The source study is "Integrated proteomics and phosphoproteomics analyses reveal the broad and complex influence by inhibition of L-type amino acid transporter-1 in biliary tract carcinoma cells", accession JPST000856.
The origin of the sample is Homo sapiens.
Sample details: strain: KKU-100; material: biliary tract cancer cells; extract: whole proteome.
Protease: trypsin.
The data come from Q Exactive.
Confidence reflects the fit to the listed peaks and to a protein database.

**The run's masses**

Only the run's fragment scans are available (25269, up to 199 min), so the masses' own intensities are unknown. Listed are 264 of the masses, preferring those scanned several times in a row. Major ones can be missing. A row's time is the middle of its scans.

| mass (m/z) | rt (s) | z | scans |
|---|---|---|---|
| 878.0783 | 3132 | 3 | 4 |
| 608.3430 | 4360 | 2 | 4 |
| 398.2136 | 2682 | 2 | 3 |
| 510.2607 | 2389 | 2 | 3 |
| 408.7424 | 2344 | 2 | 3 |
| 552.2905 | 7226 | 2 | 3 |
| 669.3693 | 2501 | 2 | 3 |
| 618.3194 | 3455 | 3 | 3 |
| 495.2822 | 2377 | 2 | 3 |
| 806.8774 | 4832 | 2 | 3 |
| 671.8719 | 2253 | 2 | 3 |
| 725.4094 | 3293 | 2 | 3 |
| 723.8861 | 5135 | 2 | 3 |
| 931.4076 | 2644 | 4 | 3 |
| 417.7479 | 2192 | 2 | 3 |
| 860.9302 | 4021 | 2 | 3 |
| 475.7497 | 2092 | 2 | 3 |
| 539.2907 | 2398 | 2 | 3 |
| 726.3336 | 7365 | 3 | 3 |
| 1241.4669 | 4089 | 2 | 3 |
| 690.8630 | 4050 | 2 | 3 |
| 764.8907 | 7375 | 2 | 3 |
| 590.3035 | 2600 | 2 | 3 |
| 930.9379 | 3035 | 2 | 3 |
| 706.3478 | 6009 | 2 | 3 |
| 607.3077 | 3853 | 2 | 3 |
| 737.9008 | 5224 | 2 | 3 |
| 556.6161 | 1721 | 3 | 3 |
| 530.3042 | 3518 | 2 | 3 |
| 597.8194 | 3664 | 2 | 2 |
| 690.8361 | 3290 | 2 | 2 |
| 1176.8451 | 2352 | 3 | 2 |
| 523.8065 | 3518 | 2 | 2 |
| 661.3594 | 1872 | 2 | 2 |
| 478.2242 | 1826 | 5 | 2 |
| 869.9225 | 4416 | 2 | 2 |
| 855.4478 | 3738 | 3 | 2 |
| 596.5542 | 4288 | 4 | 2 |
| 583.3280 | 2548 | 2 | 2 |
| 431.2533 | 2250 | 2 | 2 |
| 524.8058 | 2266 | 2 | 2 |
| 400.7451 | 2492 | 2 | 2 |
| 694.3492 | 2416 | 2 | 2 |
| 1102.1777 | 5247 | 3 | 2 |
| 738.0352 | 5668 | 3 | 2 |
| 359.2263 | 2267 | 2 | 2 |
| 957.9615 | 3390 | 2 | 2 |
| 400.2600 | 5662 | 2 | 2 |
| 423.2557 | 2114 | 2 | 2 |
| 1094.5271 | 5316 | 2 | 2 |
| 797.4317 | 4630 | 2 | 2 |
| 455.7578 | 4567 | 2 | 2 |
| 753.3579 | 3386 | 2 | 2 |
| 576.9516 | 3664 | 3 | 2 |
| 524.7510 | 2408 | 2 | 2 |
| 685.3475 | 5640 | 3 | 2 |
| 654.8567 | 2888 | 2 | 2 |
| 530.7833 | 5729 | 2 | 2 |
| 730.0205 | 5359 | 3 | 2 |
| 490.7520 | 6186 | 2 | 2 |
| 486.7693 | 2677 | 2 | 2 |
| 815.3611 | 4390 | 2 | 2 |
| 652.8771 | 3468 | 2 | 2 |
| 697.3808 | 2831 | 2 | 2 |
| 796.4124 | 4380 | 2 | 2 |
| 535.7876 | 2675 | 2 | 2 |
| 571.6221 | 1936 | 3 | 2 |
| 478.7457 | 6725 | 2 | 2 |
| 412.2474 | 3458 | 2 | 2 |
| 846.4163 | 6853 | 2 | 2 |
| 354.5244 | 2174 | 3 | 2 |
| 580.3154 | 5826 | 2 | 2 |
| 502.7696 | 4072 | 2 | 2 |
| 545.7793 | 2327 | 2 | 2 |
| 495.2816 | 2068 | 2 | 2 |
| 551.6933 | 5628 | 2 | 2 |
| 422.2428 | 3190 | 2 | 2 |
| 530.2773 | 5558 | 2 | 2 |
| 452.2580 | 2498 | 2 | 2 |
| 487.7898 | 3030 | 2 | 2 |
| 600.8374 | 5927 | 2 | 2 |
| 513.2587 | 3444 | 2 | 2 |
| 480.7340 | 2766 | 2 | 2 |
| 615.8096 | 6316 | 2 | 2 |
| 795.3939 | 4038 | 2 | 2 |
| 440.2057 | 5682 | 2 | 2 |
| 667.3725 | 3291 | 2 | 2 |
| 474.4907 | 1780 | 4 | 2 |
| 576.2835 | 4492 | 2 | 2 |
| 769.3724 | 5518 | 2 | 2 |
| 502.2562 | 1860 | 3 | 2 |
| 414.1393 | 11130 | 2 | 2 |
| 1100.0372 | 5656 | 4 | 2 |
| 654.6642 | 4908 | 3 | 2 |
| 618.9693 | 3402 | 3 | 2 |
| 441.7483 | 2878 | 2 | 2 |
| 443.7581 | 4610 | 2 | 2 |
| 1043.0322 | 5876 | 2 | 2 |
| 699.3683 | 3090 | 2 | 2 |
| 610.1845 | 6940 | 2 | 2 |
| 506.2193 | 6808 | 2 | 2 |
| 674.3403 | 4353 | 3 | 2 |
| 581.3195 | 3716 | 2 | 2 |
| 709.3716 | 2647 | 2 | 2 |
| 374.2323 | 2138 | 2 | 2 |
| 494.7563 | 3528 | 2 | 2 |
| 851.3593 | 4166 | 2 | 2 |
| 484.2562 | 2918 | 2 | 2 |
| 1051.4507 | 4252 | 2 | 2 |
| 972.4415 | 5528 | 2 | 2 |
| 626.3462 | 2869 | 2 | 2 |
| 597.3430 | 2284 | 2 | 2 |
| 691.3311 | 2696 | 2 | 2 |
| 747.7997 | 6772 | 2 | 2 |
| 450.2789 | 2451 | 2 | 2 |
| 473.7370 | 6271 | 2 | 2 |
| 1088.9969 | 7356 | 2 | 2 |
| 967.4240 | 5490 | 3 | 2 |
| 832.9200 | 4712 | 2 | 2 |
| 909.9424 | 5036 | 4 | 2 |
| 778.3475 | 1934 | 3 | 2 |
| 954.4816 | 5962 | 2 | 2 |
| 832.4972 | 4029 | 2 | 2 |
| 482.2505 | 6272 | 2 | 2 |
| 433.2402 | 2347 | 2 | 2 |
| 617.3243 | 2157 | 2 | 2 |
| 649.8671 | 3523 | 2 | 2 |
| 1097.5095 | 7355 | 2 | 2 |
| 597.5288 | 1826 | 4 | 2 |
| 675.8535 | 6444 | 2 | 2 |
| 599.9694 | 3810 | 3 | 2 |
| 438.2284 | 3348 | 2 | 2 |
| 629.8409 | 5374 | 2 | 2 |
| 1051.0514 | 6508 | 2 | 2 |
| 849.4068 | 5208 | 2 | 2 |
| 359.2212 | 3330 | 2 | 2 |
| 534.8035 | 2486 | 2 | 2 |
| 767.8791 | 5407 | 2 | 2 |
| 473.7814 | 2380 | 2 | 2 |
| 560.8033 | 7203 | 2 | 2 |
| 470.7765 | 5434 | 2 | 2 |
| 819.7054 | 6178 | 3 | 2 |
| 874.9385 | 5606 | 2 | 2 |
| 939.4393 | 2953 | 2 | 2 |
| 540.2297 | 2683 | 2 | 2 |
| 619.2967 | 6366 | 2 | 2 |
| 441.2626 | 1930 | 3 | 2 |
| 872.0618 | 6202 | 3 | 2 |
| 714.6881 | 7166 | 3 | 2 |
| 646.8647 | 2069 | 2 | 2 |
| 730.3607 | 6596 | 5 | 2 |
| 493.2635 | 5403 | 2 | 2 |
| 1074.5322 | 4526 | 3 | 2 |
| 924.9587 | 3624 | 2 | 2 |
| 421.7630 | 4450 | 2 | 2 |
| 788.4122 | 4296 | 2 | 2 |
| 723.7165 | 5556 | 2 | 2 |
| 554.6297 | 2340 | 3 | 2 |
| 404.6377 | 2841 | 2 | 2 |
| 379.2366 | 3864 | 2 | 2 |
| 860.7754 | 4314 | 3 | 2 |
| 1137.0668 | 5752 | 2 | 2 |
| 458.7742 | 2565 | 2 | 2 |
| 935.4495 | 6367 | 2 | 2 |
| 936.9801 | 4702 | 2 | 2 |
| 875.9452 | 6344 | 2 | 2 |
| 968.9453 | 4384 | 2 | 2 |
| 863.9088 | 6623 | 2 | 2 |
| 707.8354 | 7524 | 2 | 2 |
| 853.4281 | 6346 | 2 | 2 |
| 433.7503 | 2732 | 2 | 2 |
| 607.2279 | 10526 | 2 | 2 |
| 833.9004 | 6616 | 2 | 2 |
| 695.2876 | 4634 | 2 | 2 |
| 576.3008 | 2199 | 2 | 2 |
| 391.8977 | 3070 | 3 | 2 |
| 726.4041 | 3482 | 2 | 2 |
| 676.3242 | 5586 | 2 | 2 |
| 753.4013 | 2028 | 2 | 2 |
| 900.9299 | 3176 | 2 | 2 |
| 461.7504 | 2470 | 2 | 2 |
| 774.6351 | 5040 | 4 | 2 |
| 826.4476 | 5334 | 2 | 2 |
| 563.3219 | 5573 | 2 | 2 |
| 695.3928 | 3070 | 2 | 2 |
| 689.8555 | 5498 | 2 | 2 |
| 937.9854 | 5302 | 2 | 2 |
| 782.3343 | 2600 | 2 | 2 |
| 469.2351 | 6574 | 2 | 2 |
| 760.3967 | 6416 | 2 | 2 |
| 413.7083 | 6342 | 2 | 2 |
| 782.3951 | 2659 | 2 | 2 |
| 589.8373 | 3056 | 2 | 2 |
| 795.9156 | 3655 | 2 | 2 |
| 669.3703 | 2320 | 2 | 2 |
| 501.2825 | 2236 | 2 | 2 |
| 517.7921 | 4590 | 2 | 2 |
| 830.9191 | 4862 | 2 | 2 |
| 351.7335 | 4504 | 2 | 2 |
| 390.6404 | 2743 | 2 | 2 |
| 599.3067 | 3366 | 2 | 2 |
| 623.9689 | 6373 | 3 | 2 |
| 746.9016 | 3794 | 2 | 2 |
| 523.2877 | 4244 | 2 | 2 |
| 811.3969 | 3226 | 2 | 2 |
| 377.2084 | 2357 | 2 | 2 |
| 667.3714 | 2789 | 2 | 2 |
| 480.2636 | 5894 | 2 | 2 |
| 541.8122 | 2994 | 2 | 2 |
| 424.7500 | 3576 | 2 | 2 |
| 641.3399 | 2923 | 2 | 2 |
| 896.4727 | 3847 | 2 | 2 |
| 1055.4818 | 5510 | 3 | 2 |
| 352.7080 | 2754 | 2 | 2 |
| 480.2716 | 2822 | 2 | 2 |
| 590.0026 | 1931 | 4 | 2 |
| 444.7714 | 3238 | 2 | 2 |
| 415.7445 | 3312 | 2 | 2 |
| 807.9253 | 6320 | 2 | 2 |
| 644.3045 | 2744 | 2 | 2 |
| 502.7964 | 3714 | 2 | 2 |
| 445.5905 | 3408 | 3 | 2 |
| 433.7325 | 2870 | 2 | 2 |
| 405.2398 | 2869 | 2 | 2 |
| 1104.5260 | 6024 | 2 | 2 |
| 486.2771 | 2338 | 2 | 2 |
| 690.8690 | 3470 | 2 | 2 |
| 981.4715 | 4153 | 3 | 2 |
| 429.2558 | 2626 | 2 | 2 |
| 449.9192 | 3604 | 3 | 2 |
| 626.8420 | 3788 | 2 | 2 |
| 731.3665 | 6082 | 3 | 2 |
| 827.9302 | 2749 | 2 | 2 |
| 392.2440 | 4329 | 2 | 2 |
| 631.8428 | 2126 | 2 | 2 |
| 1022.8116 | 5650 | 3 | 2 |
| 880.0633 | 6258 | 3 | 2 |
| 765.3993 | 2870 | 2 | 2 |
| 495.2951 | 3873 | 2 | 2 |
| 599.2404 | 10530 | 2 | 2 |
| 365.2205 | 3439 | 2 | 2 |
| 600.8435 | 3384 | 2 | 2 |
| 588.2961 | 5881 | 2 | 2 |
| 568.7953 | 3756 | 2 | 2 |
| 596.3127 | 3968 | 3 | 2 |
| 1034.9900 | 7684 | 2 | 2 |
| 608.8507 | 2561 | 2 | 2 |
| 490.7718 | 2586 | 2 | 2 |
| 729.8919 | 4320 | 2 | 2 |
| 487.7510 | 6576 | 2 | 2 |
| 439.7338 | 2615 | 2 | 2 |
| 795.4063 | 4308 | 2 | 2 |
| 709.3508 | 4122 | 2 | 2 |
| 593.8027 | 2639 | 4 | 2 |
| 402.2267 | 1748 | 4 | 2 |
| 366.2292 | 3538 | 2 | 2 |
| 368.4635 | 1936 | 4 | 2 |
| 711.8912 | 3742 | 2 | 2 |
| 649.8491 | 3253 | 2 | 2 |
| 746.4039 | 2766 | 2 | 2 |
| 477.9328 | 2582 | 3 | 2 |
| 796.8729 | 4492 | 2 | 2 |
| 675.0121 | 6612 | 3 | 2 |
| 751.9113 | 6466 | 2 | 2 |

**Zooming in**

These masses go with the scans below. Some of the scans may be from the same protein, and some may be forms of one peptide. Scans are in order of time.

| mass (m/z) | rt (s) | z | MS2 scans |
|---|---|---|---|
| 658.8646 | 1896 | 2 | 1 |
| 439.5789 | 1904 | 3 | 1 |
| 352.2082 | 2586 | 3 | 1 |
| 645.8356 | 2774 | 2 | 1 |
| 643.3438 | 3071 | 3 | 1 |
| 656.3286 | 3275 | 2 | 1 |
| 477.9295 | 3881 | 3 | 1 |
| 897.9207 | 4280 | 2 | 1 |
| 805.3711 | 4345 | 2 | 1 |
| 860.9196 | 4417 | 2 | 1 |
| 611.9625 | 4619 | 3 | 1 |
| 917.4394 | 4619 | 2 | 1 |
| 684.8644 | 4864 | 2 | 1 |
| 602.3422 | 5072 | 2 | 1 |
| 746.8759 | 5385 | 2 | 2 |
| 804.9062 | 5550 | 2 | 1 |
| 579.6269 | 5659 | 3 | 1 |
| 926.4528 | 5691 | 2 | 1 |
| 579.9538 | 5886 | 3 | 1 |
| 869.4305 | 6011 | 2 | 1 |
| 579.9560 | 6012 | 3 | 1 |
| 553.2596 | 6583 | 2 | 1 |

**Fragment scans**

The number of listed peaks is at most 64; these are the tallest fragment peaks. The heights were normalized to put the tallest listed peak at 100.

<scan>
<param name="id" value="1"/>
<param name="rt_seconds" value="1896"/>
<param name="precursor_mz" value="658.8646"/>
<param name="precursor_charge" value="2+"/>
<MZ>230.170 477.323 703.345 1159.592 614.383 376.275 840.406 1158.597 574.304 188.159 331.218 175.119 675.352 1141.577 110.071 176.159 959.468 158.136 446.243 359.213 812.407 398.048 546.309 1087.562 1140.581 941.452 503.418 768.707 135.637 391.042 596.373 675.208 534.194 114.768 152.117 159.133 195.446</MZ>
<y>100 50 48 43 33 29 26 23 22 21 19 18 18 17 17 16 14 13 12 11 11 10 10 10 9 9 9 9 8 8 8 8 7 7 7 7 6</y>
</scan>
Ions assigned:
376.275 → y1+ +K[+229.1629]
477.323 → y2+ +T
614.383 → y3+ +H
359.213 → b1+ +[+229.1629]-E
446.243 → b2+ +S
574.304 → b3+ +Q
703.345 → b4+ +E
840.406 → b5+ +H
941.452 → b6+ +T
596.373 → y3-H2O+
331.218 → a1+
546.309 → a3+
675.352 → a4+
812.407 → a5+
110.071 → H immonium
230.170 → intact tag
Candidates:
- [+229.1629]-ESQEHTK[+229.1629]: secure, 99%

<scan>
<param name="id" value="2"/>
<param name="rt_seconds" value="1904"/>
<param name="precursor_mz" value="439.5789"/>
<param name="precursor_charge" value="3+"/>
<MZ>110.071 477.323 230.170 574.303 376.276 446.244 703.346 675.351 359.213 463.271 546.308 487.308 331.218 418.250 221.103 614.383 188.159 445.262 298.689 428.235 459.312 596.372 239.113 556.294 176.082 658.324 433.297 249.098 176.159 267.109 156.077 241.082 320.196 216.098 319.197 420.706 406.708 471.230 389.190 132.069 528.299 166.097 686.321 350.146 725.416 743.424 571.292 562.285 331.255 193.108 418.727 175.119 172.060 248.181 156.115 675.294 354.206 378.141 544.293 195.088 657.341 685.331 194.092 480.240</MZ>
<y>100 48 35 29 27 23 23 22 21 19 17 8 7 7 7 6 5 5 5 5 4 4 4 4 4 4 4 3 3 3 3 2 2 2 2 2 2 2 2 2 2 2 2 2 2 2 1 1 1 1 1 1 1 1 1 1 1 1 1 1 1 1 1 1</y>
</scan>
The same neutral mass as scan 1, in a different charge state and at about the same time. Recurring here: that scan's b1+, b2+, b3+, b4+, y1+, y2+ and y3+.
Ions assigned:
376.276 → y1+ +K[+229.1629]
477.323 → y2+ +T
614.383 → y3+ +H
743.424 → y4+ +E
359.213 → b1+ +[+229.1629]-E
446.244 → b2+ +S
574.303 → b3+ +Q
703.346 → b4+ +E
420.706 → b5++ +H
471.230 → b6++ +T
459.312 → y2-H2O+
596.372 → y3-H2O+
298.689 → y3-H2O++
725.416 → y4-H2O+
428.235 → b2-H2O+
556.294 → b3-H2O+
685.331 → b4-H2O+
686.321 → b4-NH3+
331.218 → a1+
418.250 → a2+
546.308 → a3+
675.351 → a4+
216.098 → SQ internal
221.103 → HT-H2O internal
239.113 → HT internal
249.098 → EH-H2O internal
267.109 → EH internal
110.071 → H immonium
230.170 → intact tag
Candidates:
- [+229.1629]-ESQEHTK[+229.1629]: secure, 99%

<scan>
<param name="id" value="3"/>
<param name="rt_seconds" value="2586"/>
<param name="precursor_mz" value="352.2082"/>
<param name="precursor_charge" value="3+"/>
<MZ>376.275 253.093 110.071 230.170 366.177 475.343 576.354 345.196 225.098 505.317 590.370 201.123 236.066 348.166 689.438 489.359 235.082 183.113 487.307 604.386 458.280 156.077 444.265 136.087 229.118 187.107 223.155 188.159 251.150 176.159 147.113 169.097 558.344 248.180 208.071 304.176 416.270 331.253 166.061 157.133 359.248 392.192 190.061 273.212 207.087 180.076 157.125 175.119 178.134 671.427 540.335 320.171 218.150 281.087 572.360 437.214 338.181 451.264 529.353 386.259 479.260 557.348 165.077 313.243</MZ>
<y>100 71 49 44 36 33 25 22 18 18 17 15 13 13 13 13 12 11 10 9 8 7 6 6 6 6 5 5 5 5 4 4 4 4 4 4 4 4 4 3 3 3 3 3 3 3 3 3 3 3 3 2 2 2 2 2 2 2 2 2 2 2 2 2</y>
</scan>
Ions assigned:
376.275 → y1+ +K[+229.1629]
505.317 → y2+ +E
576.354 → y3+ +A
689.438 → y4+ +L
229.118 → b2+ +LD
366.177 → b3+ +H
479.260 → b4+ +L
359.248 → y1-NH3+
487.307 → y2-H2O+
558.344 → y3-H2O+
671.427 → y4-H2O+
348.166 → b3-H2O+
201.123 → a2+
338.181 → a3+
451.264 → a4+
223.155 → HL-CO internal
225.098 → DH-CO internal
251.150 → HL internal
253.093 → DH internal
437.214 → DHLA internal
110.071 → H immonium
230.170 → intact tag
Candidates:
- LDHLAEK[+229.1629]: secure, 98%

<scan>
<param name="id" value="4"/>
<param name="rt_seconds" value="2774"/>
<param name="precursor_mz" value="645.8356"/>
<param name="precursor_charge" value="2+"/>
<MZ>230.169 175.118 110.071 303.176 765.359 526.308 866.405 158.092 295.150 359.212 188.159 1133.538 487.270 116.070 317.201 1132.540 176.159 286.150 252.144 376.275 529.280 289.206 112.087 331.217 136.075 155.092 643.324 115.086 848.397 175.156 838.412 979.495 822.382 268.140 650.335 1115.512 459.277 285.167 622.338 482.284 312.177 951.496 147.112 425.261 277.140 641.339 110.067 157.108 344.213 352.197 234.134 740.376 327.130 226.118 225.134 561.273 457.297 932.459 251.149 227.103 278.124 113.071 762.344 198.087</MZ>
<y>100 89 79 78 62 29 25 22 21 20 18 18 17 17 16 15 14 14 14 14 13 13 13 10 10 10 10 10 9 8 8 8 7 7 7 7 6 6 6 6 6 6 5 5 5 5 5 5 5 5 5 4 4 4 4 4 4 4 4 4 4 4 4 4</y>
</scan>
Ions assigned:
175.118 → y1+ +R
312.177 → y2+ +H
425.261 → y3+ +I
526.308 → y4+ +T
641.339 → y5+ +D
932.459 → y7+ +QY
359.212 → b1+ +[+229.1629]-E
487.270 → b2+ +Q
650.335 → b3+ +Y
765.359 → b4+ +D
866.405 → b5+ +T
979.495 → b6+ +I
157.108 → y1-H2O+
158.092 → y1-NH3+
295.150 → y2-NH3+
848.397 → b5-H2O+
331.217 → a1+
459.277 → a2+
622.338 → a3+
838.412 → a5+
951.496 → a6+
251.149 → IH internal
352.197 → TIH internal
110.071 → H immonium
112.087 → R-NH3 immonium
136.075 → Y immonium
230.169 → intact tag
Candidates:
- [+229.1629]-EQYDTIHR: secure, 99%

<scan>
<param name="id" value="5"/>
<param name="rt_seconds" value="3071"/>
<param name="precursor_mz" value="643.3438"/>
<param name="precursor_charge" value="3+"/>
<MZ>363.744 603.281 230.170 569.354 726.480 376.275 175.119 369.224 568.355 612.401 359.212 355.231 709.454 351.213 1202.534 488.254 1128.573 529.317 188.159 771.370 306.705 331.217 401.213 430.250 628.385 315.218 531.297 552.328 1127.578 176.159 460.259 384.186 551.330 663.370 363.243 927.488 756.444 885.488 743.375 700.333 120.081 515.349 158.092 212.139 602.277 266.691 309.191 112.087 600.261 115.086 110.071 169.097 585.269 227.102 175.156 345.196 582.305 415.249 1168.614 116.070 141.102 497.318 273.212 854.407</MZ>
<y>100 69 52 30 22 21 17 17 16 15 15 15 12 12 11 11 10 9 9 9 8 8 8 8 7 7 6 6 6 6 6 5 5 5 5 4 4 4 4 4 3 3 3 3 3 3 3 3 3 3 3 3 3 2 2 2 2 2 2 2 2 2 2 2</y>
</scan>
Ions assigned:
376.275 → y1+ +K[+229.1629]
266.691 → y2++ +R
315.218 → y3++ +P
726.480 → y4+ +P
363.744 → y4++
663.370 → y11++
359.212 → b1+ +[+229.1629]-E
488.254 → b2+ +E
603.281 → b3+ +D
700.333 → b4+ +P
771.370 → b5+ +A
1202.534 → b10+
515.349 → y2-NH3+
612.401 → y3-NH3+
306.705 → y3-NH3++
709.454 → y4-NH3+
355.231 → y4-NH3++
585.269 → b3-H2O+
854.407 → b6-H2O+
331.217 → a1+
460.259 → a2+
743.375 → a5+
141.102 → PA-CO internal
169.097 → PA internal
351.213 → PPR internal
112.087 → R-NH3 immonium
230.170 → intact tag
Candidates:
- [+229.1629]-EEDPATGTGDPPRK[+229.1629]: secure, 99%

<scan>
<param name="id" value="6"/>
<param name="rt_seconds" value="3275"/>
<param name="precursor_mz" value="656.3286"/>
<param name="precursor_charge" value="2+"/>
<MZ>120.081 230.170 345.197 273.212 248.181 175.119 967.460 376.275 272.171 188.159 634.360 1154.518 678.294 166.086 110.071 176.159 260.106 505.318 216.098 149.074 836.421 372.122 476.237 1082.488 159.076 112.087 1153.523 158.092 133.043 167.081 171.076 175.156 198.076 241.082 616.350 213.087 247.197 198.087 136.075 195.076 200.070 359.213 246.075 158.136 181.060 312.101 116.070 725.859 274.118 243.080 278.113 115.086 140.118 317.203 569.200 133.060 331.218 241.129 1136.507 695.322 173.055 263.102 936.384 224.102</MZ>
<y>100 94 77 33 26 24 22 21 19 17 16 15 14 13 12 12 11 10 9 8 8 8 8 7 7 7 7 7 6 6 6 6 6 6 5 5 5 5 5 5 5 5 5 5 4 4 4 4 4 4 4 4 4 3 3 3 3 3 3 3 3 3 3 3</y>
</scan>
Ions assigned:
376.275 → y1+ +K[+229.1629]
505.318 → y2+ +E
634.360 → y3+ +E
836.421 → y5+ +DS
967.460 → y6+ +M
345.197 → b1+ +[+229.1629]-D
476.237 → b2+ +M
678.294 → b4+ +DS
936.384 → b6+ +EE
616.350 → y3-H2O+
317.203 → a1+
230.170 → intact tag
Candidates:
- [+229.1629]-DMDSEEK[+229.1629]: probable, 95%

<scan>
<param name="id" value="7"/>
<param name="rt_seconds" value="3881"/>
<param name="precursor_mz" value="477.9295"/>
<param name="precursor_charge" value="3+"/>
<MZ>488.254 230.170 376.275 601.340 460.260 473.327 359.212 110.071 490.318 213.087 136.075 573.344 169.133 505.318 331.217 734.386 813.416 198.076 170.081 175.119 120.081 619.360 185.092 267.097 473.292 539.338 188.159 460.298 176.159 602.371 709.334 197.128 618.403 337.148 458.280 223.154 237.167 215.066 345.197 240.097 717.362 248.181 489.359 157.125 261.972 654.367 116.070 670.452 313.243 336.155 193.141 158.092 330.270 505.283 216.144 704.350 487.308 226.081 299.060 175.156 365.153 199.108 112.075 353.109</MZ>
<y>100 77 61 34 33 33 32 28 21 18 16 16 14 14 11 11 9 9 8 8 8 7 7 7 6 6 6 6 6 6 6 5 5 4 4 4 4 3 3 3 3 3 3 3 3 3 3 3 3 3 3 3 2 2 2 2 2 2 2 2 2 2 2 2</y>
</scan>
Ions assigned:
376.275 → y1+ +K[+229.1629]
490.318 → y2+ +N
619.360 → y3+ +E
734.386 → y4+ +D
359.212 → b1+ +[+229.1629]-E
488.254 → b2+ +E
601.340 → b3+ +L
813.416 → b5+ +PD
473.292 → y2-NH3+
717.362 → y4-NH3+
331.217 → a1+
460.260 → a2+
573.344 → a3+
185.092 → PD-CO internal
213.087 → PD internal
230.170 → intact tag
Candidates:
- [+229.1629]-EELPDENK[+229.1629]: secure, 99%

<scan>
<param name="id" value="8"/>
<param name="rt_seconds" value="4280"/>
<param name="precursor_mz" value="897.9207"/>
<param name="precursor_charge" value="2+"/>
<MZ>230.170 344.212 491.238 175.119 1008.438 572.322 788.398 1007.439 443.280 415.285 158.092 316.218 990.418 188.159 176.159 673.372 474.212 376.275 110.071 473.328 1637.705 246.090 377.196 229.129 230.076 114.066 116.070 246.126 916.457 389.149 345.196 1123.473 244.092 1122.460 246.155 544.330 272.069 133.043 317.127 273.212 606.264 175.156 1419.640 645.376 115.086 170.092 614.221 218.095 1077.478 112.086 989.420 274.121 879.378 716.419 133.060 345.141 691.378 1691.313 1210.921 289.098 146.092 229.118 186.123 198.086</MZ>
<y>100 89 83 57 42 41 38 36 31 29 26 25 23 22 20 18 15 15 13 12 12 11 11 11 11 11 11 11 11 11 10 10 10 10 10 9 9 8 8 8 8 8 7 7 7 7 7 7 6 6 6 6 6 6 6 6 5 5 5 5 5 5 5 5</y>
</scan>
Ions assigned: no ion series assigned
Candidates: no confident match

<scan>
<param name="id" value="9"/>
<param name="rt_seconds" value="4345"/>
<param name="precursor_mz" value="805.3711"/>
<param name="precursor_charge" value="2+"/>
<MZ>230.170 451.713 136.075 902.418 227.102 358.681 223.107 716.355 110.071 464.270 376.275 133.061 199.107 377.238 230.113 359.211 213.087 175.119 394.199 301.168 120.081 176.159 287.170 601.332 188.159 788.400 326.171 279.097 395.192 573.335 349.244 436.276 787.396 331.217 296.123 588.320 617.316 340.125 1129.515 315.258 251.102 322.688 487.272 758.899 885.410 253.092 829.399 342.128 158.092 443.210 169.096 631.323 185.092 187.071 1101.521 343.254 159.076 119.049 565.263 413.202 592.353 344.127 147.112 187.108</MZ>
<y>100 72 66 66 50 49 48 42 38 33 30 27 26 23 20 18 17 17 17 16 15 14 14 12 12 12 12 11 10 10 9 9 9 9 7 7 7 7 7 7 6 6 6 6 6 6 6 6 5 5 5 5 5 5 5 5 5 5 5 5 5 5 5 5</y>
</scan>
Ions assigned:
133.061 → y1+ +N
296.123 → y2+ +Y
377.238 → b1+ +[+229.1629]-F
464.270 → b2+ +S
601.332 → b3+ +H
716.355 → b4+ +D
787.396 → b5+ +A
902.418 → b6+ +D
451.713 → b6++
279.097 → y2-NH3+
349.244 → a1+
436.276 → a2+
573.335 → a3+
159.076 → DA-CO internal
169.096 → VS-H2O internal
185.092 → DP-CO internal
187.071 → DA internal
187.108 → VS internal
199.107 → PE-CO internal
213.087 → DP internal
223.107 → SY-CO internal
227.102 → PE internal
251.102 → SY internal
253.092 → HD internal
326.171 → PEV internal
340.125 → SHD internal
342.128 → DPE internal
413.202 → PEVS internal
110.071 → H immonium
120.081 → F immonium
136.075 → Y immonium
230.170 → intact tag
Candidates:
- [+229.1629]-FSHDADPEVSYN: secure, 99%

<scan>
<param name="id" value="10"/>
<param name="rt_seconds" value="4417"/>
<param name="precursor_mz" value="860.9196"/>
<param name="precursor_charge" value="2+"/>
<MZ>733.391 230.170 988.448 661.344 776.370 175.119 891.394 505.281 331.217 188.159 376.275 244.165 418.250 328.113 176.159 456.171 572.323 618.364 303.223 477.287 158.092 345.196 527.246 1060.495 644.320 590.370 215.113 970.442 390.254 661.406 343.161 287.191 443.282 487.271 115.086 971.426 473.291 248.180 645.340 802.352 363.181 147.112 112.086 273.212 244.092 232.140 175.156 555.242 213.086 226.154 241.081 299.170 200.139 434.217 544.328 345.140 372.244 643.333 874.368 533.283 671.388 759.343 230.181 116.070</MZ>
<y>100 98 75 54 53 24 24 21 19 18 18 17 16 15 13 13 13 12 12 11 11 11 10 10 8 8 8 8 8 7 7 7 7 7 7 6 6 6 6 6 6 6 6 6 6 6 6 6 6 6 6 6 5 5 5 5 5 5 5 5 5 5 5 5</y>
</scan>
Ions assigned:
175.119 → y1+ +R
232.140 → y2+ +G
363.181 → y3+ +M
434.217 → y4+ +A
533.283 → y5+ +V
661.344 → y6+ +Q
776.370 → y7+ +D
891.394 → y8+ +N[+0.9840]
988.448 → y9+ +P
331.217 → b1+ +[+229.1629]-T
418.250 → b2+ +S
505.281 → b3+ +S
618.364 → b4+ +L
733.391 → b5+ +D
1060.495 → b8+ +PN[+0.9840]D
158.092 → y1-NH3+
215.113 → y2-NH3+
644.320 → y6-NH3+
759.343 → y7-NH3+
874.368 → y8-NH3+
970.442 → y9-H2O+
971.426 → y9-NH3+
487.271 → b3-H2O+
303.223 → a1+
390.254 → a2+
477.287 → a3+
590.370 → a4+
213.086 → DP internal
244.092 → DQ internal
299.170 → QVA internal
328.113 → DPN[+0.9840] internal
343.161 → DQV internal
456.171 → PN[+0.9840]DQ internal
555.242 → PN[+0.9840]DQV internal
112.086 → R-NH3 immonium
230.170 → intact tag
Candidates:
- [+229.1629]-TSSLDPN[+0.9840]DQVAMGR: secure, 99%

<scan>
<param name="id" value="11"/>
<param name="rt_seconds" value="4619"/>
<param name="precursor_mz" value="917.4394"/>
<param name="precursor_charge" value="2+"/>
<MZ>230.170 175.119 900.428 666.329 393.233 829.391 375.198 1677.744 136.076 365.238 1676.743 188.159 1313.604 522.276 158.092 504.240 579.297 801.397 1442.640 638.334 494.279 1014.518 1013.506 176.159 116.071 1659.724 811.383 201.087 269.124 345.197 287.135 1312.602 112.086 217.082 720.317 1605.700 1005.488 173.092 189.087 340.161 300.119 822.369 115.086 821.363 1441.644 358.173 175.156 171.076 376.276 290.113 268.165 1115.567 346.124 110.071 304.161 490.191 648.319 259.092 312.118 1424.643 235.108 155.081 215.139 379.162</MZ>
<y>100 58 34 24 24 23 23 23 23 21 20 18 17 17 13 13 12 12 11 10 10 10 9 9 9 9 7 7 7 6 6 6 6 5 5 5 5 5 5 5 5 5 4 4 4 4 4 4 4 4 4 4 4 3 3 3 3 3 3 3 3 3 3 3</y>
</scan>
Ions assigned:
175.119 → y1+ +R
304.161 → y2+ +E
375.198 → y3+ +A
504.240 → y4+ +E
720.317 → y6+ +SE
821.363 → y7+ +T
1005.488 → y9+ +AL
1312.602 → y12+ +GSY
1441.644 → y13+ +E
393.233 → b1+ +[+229.1629]-Y
522.276 → b2+ +E
579.297 → b3+ +G
666.329 → b4+ +S
829.391 → b5+ +Y
900.428 → b6+ +A
1013.506 → b7+ +L
158.092 → y1-NH3+
287.135 → y2-NH3+
358.173 → y3-NH3+
648.319 → b4-H2O+
811.383 → b5-H2O+
365.238 → a1+
494.279 → a2+
638.334 → a4+
801.397 → a5+
171.076 → TS-H2O internal
173.092 → EA-CO internal
189.087 → TS internal
201.087 → EA internal
215.139 → LT internal
217.082 → SE internal
235.108 → YA internal
259.092 → EE internal
346.124 → SEE internal
379.162 → GSYA internal
112.086 → R-NH3 immonium
136.076 → Y immonium
230.170 → intact tag
822.369 → y7+ isotope
1014.518 → b7+ isotope
Candidates:
- [+229.1629]-YEGSYALTSEEAER: secure, 99%

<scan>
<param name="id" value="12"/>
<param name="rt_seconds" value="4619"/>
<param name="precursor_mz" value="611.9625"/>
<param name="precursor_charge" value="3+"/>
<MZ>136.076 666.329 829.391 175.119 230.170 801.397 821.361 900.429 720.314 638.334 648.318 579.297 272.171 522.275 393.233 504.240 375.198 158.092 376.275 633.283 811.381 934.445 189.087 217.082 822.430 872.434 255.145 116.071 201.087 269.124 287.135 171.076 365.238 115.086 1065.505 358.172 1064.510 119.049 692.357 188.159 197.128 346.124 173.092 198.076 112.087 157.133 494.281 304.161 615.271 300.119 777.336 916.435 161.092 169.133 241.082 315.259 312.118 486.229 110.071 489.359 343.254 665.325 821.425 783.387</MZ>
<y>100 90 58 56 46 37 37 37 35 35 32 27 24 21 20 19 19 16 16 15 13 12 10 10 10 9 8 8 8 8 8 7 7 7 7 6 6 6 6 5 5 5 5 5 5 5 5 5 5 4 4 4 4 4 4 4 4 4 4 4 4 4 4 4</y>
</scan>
The same neutral mass as scan 11, at another charge and at about the same time. Shared peaks include scan 11's b5+, b6+, y1+, y2+, y3+, y4+, y6+ and y7+.
Ions assigned:
175.119 → y1+ +R
304.161 → y2+ +E
375.198 → y3+ +A
504.240 → y4+ +E
633.283 → y5+ +E
720.314 → y6+ +S
821.361 → y7+ +T
934.445 → y8+ +L
393.233 → b1+ +[+229.1629]-Y
522.275 → b2+ +E
579.297 → b3+ +G
666.329 → b4+ +S
829.391 → b5+ +Y
900.429 → b6+ +A
158.092 → y1-NH3+
287.135 → y2-NH3+
358.172 → y3-NH3+
486.229 → y4-H2O+
615.271 → y5-H2O+
916.435 → y8-H2O+
648.318 → b4-H2O+
811.381 → b5-H2O+
365.238 → a1+
494.281 → a2+
638.334 → a4+
801.397 → a5+
872.434 → a6+
161.092 → TS-CO internal
171.076 → TS-H2O internal
173.092 → EA-CO internal
189.087 → TS internal
201.087 → EA internal
217.082 → SE internal
346.124 → SEE internal
112.087 → R-NH3 immonium
136.076 → Y immonium
230.170 → intact tag
Candidates:
- [+229.1629]-YEGSYALTSEEAER: secure, 99%

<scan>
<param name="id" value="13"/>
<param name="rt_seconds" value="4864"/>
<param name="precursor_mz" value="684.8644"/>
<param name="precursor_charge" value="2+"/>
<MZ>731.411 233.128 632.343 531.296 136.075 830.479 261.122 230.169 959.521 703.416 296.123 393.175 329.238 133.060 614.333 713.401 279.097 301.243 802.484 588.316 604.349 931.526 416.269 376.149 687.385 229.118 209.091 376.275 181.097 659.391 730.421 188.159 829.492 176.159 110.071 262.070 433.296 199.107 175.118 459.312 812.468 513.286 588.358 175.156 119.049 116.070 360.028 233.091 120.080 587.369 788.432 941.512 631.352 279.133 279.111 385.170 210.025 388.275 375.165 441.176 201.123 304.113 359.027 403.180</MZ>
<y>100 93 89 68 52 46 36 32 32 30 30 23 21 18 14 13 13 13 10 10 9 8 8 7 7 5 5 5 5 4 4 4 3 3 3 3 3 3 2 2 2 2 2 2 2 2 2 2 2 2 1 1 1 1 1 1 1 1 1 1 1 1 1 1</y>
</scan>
Ions assigned: no ion series assigned
Candidates: no peptide assigned

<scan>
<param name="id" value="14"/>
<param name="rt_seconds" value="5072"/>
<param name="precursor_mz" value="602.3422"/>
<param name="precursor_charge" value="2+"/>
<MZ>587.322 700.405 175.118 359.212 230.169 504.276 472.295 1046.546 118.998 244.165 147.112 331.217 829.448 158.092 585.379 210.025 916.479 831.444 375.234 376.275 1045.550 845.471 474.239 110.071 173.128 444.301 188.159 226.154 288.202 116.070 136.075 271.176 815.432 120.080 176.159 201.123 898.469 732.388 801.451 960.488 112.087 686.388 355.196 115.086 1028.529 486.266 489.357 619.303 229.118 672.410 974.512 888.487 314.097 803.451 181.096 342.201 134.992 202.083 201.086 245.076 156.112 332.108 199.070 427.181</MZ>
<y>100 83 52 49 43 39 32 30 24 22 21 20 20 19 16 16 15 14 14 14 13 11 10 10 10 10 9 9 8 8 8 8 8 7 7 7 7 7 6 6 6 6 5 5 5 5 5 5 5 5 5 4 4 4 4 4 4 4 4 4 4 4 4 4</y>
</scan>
Ions assigned:
175.118 → y1+ +R
288.202 → y2+ +L
375.234 → y3+ +S
504.276 → y4+ +E
619.303 → y5+ +D
732.388 → y6+ +L
845.471 → y7+ +I
359.212 → b1+ +[+229.1629]-E
472.295 → b2+ +I
585.379 → b3+ +L
700.405 → b4+ +D
829.448 → b5+ +E
916.479 → b6+ +S
158.092 → y1-NH3+
271.176 → y2-NH3+
486.266 → y4-H2O+
898.469 → b6-H2O+
331.217 → a1+
444.301 → a2+
672.410 → a4+
801.451 → a5+
888.487 → a6+
173.128 → SL-CO internal
201.123 → SL internal
229.118 → LD internal
245.076 → DE internal
314.097 → DES-H2O internal
332.108 → DES internal
342.201 → ILD internal
112.087 → R-NH3 immonium
230.169 → intact tag
Candidates:
- [+229.1629]-EILDESLR: secure, 99%

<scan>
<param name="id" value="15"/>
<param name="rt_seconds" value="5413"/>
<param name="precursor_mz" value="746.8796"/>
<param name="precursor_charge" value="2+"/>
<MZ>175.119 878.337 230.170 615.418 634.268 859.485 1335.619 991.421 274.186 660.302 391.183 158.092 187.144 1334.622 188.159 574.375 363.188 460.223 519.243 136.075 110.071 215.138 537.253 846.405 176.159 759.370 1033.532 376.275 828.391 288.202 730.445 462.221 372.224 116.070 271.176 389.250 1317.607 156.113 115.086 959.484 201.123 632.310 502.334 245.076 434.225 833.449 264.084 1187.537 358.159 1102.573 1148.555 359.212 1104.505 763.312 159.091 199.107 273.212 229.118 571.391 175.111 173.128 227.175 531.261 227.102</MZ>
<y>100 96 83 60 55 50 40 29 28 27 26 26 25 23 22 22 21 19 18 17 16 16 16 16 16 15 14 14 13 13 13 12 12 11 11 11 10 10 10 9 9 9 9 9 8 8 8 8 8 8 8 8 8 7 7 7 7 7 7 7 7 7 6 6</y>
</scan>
Ions assigned:
175.119 → y1+ +R
274.186 → y2+ +V
833.449 → y7+
1033.532 → y9+ +AE
1148.555 → y10+ +D
460.223 → b2+ +[+229.1629]-DD
531.261 → b3+ +A
660.302 → b4+ +E
759.370 → b5+ +V
846.405 → b6+ +S
959.484 → b7+ +L
158.092 → y1-NH3+
828.391 → b6-H2O+
632.310 → a4+
230.170 → intact tag
Candidates:
- [+229.1629]-DDAEVSLMEVR: secure, 99%

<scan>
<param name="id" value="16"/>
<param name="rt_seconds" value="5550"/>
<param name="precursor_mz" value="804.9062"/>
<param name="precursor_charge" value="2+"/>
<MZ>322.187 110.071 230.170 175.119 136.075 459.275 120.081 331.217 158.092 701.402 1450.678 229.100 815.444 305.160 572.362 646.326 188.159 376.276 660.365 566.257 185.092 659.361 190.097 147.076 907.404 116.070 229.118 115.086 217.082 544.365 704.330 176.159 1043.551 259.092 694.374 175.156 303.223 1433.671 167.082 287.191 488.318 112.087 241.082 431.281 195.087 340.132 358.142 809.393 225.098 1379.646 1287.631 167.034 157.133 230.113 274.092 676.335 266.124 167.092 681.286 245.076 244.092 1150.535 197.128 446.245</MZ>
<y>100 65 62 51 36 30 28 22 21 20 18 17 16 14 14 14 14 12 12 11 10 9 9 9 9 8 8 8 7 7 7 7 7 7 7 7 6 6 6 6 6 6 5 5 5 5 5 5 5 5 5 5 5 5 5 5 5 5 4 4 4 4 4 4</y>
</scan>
Ions assigned:
175.119 → y1+ +R
322.187 → y2+ +F
566.257 → y4+ +ED
681.286 → y5+ +D
1150.535 → y9+
331.217 → b1+ +[+229.1629]-T
459.275 → b2+ +Q
572.362 → b3+ +I
701.402 → b4+ +E
815.444 → b5+ +N
1043.551 → b7+ +ID
1287.631 → b9+ +ED
158.092 → y1-NH3+
305.160 → y2-NH3+
303.223 → a1+
431.281 → a2+
544.365 → a3+
217.082 → DE-CO internal
229.118 → ID internal
244.092 → EN internal
245.076 → DE internal
112.087 → R-NH3 immonium
120.081 → F immonium
230.170 → intact tag
Candidates:
- [+229.1629]-TQIENIDEDFR: secure, 99%

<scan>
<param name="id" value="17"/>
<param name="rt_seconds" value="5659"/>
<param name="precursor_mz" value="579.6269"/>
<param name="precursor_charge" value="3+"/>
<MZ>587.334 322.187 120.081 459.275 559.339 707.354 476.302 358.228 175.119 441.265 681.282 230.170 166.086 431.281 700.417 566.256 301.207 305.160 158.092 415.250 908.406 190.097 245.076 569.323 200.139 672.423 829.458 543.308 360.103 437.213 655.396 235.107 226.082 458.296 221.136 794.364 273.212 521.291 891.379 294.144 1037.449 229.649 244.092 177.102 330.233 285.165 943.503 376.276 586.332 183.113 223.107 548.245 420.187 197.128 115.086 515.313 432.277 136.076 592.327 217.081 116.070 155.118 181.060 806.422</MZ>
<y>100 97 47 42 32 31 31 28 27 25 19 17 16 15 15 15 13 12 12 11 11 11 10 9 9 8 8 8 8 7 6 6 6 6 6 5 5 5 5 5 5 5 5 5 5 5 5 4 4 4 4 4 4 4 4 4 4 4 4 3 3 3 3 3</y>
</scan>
Relative to scan 16, this peptide measures about 128.06 Da heavier. Recurring here: that scan's y1+, y2+, y4+ and y5+. Shifted by that mass: scan 16's b1+ to 459.275 (b3+ here), b2+ to 587.334 (b4+ here), b3+ to 700.417 (b5+ here), b4+ to 829.458 (b6+ here), b5+ to 943.503 (b7+ here).
Ions assigned:
175.119 → y1+ +R
322.187 → y2+ +F
437.213 → y3+ +D
566.256 → y4+ +E
681.282 → y5+ +D
794.364 → y6+ +I
908.406 → y7+ +N
1037.449 → y8+ +E
301.207 → b1+ +[+229.1629]-A
358.228 → b2+ +G
459.275 → b3+ +T
587.334 → b4+ +Q
700.417 → b5+ +I
829.458 → b6+ +E
943.503 → b7+ +N
158.092 → y1-NH3+
305.160 → y2-NH3+
420.187 → y3-NH3+
548.245 → y4-H2O+
891.379 → y7-NH3+
441.265 → b3-H2O+
569.323 → b4-H2O+
273.212 → a1+
330.233 → a2+
431.281 → a3+
559.339 → a4+
672.423 → a5+
217.081 → DE-CO internal
226.082 → EN-H2O internal
244.092 → EN internal
245.076 → DE internal
360.103 → DED internal
120.081 → F immonium
230.170 → intact tag
Candidates:
- [+229.1629]-AGTQIENIDEDFR: secure, 99%

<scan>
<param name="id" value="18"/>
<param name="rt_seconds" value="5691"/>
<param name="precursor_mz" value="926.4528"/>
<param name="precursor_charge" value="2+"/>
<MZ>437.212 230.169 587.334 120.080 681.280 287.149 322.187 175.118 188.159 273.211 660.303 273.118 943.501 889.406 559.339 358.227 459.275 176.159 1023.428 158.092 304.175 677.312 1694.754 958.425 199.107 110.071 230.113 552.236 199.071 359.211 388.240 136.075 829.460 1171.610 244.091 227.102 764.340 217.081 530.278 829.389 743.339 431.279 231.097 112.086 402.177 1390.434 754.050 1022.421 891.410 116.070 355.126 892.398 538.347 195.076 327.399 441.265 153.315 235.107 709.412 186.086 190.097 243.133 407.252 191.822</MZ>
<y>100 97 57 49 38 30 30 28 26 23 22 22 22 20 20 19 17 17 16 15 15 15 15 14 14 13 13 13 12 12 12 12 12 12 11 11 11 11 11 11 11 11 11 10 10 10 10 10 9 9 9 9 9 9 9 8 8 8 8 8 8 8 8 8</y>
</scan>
Compared with scan 17, the neutral mass is about 115.03 Da heavier. The peaks in common include that scan's b2+, b3+, b4+, b6+ and b7+. Shifted by that mass: scan 17's y2+ to 437.212 (y3+ here), y3+ to 552.236 (y4+ here), y4+ to 681.280 (y5+ here), y7+ to 1023.428 (y8+ here).
Ions assigned:
437.212 → y3+ +FRD
552.236 → y4+ +D
681.280 → y5+ +E
1023.428 → y8+ +NID
358.227 → b2+ +[+229.1629]-AG
459.275 → b3+ +T
587.334 → b4+ +Q
829.460 → b6+ +IE
943.501 → b7+ +N
1171.610 → b9+ +ID
273.118 → y2-NH3+
441.265 → b3-H2O+
273.211 → a1+
431.279 → a3+
559.339 → a4+
112.086 → R-NH3 immonium
120.080 → F immonium
230.169 → intact tag
Candidates:
- [+229.1629]-AGTQIENIDEDFRD: secure, 99%

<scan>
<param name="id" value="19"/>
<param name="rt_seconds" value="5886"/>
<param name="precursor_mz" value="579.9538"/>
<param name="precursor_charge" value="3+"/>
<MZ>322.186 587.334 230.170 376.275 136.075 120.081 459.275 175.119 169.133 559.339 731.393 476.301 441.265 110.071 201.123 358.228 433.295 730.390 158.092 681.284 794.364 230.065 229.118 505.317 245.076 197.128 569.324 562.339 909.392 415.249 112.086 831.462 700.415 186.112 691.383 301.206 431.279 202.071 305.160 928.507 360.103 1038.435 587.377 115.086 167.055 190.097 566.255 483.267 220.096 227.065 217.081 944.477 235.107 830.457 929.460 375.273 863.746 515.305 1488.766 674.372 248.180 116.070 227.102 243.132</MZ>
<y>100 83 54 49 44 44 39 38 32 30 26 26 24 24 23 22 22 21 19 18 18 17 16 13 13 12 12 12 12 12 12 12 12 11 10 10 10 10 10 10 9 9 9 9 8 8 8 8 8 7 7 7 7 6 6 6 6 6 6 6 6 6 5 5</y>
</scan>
Against scan 17, this peptide measures about 0.98 Da heavier. The peaks in common include scan 17's b3+, b4+, b5+, y1+, y2+, y4+, y5+ and y6+. Moved by the same mass: scan 17's y7+ to 909.392, y8+ to 1038.435.
Ions assigned:
175.119 → y1+ +R
322.186 → y2+ +F
566.255 → y4+ +ED
681.284 → y5+ +D
794.364 → y6+ +I
909.392 → y7+ +N[+0.9840]
1038.435 → y8+ +E
301.206 → b1+ +[+229.1629]-A
358.228 → b2+ +G
459.275 → b3+ +T
587.334 → b4+ +Q
700.415 → b5+ +I
158.092 → y1-NH3+
305.160 → y2-NH3+
441.265 → b3-H2O+
569.324 → b4-H2O+
431.279 → a3+
559.339 → a4+
201.123 → N[+0.9840]I-CO internal
217.081 → EN[+0.9840]-CO internal
227.065 → EN[+0.9840]-H2O internal
229.118 → N[+0.9840]I internal
243.132 → IE internal
245.076 → EN[+0.9840] internal
360.103 → DED internal
112.086 → R-NH3 immonium
120.081 → F immonium
230.170 → intact tag
Candidates:
- [+229.1629]-AGTQIEN[+0.9840]IDEDFR: secure, 99%

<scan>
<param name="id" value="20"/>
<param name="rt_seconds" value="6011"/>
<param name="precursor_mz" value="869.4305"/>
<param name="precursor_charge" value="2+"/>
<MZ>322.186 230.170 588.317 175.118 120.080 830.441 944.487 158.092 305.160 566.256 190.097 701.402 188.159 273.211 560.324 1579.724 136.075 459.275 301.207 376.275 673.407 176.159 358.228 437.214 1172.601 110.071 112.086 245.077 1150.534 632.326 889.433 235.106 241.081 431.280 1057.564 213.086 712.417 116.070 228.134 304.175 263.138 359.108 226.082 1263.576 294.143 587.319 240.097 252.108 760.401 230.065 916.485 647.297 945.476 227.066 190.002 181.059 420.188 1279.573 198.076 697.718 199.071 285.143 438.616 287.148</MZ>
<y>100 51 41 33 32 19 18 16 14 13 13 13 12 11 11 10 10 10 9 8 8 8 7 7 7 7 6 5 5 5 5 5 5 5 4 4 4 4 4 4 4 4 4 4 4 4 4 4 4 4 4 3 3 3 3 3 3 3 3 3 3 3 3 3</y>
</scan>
The same neutral mass as scan 19, at another charge, but 2 min later. A modification may sit on another residue here, which would move the fragments between the two sites. Recurring here: that scan's b1+, b2+, b3+, y1+, y2+ and y4+.
Ions assigned:
175.118 → y1+ +R
322.186 → y2+ +F
437.214 → y3+ +D
566.256 → y4+ +E
1150.534 → y9+
1279.573 → y10+ +Q[+0.9840]
301.207 → b1+ +[+229.1629]-A
358.228 → b2+ +G
459.275 → b3+ +T
588.317 → b4+ +Q[+0.9840]
701.402 → b5+ +I
830.441 → b6+ +E
944.487 → b7+ +N
1057.564 → b8+ +I
1172.601 → b9+ +D
158.092 → y1-NH3+
304.175 → y2-H2O+
305.160 → y2-NH3+
420.188 → y3-NH3+
273.211 → a1+
431.280 → a3+
560.324 → a4+
673.407 → a5+
916.485 → a7+
227.066 → DE-H2O internal
228.134 → NI internal
245.077 → DE internal
112.086 → R-NH3 immonium
120.080 → F immonium
230.170 → intact tag
Candidates:
- [+229.1629]-AGTQ[+0.9840]IENIDEDFR: secure, 99%

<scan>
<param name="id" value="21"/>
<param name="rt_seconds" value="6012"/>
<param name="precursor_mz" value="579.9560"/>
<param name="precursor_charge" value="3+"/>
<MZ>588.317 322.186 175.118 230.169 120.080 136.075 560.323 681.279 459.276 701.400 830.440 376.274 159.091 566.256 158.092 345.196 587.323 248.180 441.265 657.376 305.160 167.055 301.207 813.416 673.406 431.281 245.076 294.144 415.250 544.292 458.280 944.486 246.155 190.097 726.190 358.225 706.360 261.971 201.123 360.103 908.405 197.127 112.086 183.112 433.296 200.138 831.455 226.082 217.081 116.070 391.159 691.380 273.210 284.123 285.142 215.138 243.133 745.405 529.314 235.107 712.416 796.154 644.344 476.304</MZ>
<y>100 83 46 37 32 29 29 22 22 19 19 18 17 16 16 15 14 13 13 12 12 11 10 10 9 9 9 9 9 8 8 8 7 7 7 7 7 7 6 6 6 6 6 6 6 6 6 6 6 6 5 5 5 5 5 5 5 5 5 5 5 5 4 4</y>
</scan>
The same neutral mass as scan 20, at another charge and at about the same time. Shared peaks include that scan's b3+, b4+, b5+, b6+, b7+, y1+, y2+ and y4+.
Ions assigned:
175.118 → y1+ +R
322.186 → y2+ +F
566.256 → y4+ +ED
681.279 → y5+ +D
908.405 → y7+ +NI
301.207 → b1+ +[+229.1629]-A
358.225 → b2+ +G
459.276 → b3+ +T
588.317 → b4+ +Q[+0.9840]
701.400 → b5+ +I
830.440 → b6+ +E
944.486 → b7+ +N
158.092 → y1-NH3+
305.160 → y2-NH3+
441.265 → b3-H2O+
813.416 → b6-NH3+
273.210 → a1+
431.281 → a3+
560.323 → a4+
673.406 → a5+
215.138 → Q[+0.9840]I-CO internal
217.081 → DE-CO internal
243.133 → Q[+0.9840]I internal
245.076 → DE internal
360.103 → DED internal
112.086 → R-NH3 immonium
120.080 → F immonium
230.169 → intact tag
Candidates:
- [+229.1629]-AGTQ[+0.9840]IENIDEDFR: secure, 99%

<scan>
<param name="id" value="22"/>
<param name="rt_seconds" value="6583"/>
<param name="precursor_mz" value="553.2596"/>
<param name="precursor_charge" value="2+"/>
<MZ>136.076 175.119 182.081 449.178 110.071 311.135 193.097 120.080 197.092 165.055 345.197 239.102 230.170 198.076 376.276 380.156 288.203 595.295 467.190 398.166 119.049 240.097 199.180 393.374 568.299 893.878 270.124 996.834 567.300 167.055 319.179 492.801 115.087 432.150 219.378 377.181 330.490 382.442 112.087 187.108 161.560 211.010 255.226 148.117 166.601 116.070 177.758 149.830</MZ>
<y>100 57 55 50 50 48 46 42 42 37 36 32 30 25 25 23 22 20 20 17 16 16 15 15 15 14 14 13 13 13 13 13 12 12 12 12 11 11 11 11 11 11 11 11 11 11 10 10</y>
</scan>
Ions assigned: no ion series assigned
Candidates: no peptide assigned

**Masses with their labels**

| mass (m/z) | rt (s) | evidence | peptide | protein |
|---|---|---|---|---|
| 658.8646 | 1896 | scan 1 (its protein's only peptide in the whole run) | [+229.1629]-ESQEHTK[+229.1629] | PHAX (rests on one peptide) |
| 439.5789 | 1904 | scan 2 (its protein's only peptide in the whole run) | [+229.1629]-ESQEHTK[+229.1629] | PHAX (rests on one peptide) |
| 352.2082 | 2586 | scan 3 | LDHLAEK[+229.1629] | ACTN4 (or a close relative) |
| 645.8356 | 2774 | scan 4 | [+229.1629]-EQYDTIHR | CWC22 |
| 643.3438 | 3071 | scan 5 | [+229.1629]-EEDPATGTGDPPRK[+229.1629] | USP5 |
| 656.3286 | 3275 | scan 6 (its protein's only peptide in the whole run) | [+229.1629]-DMDSEEK[+229.1629] | RASSF9 (rests on one peptide) |
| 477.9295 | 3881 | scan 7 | [+229.1629]-EELPDENK[+229.1629] | CAVIN2 |
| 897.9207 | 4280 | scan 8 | unknown | - |
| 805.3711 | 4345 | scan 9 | [+229.1629]-FSHDADPEVSYN | PSMD2 |
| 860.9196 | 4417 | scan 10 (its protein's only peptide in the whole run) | [+229.1629]-TSSLDPN[+0.9840]DQVAMGR | AATF (rests on one peptide) |
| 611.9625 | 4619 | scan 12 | [+229.1629]-YEGSYALTSEEAER | CAVIN2 |
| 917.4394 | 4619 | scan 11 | [+229.1629]-YEGSYALTSEEAER | CAVIN2 |
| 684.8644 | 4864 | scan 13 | unknown | - |
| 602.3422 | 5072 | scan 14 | [+229.1629]-EILDESLR | PDCD6IP |
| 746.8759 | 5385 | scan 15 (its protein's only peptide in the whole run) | [+229.1629]-DDAEVSLMEVR | SSRP1 (rests on one peptide) |
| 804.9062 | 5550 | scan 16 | [+229.1629]-TQIENIDEDFR | ACTN4 |
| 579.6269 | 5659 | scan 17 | [+229.1629]-AGTQIENIDEDFR | ACTN4 |
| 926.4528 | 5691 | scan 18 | [+229.1629]-AGTQIENIDEDFRD | ACTN4 |
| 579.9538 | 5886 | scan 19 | [+229.1629]-AGTQIEN[+0.9840]IDEDFR | ACTN4 |
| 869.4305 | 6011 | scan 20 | [+229.1629]-AGTQ[+0.9840]IENIDEDFR | ACTN4 |
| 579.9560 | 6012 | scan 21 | [+229.1629]-AGTQ[+0.9840]IENIDEDFR | ACTN4 |
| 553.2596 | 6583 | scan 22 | unknown | - |

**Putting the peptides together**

- Scans 3, 16, 17, 18, 19, 20 and 21: 4 peptides of Alpha-actinin-4 (ACTN4, O43707). These scans cover residues 67-80 and 411-417 of its 911 residues. 1 of the peptides could also come from a close relative.
- Scans 7, 11 and 12: 2 peptides of Caveolae-associated protein 2 (CAVIN2, O95810). These scans cover residues 184-191 and 395-408 of its 425 residues.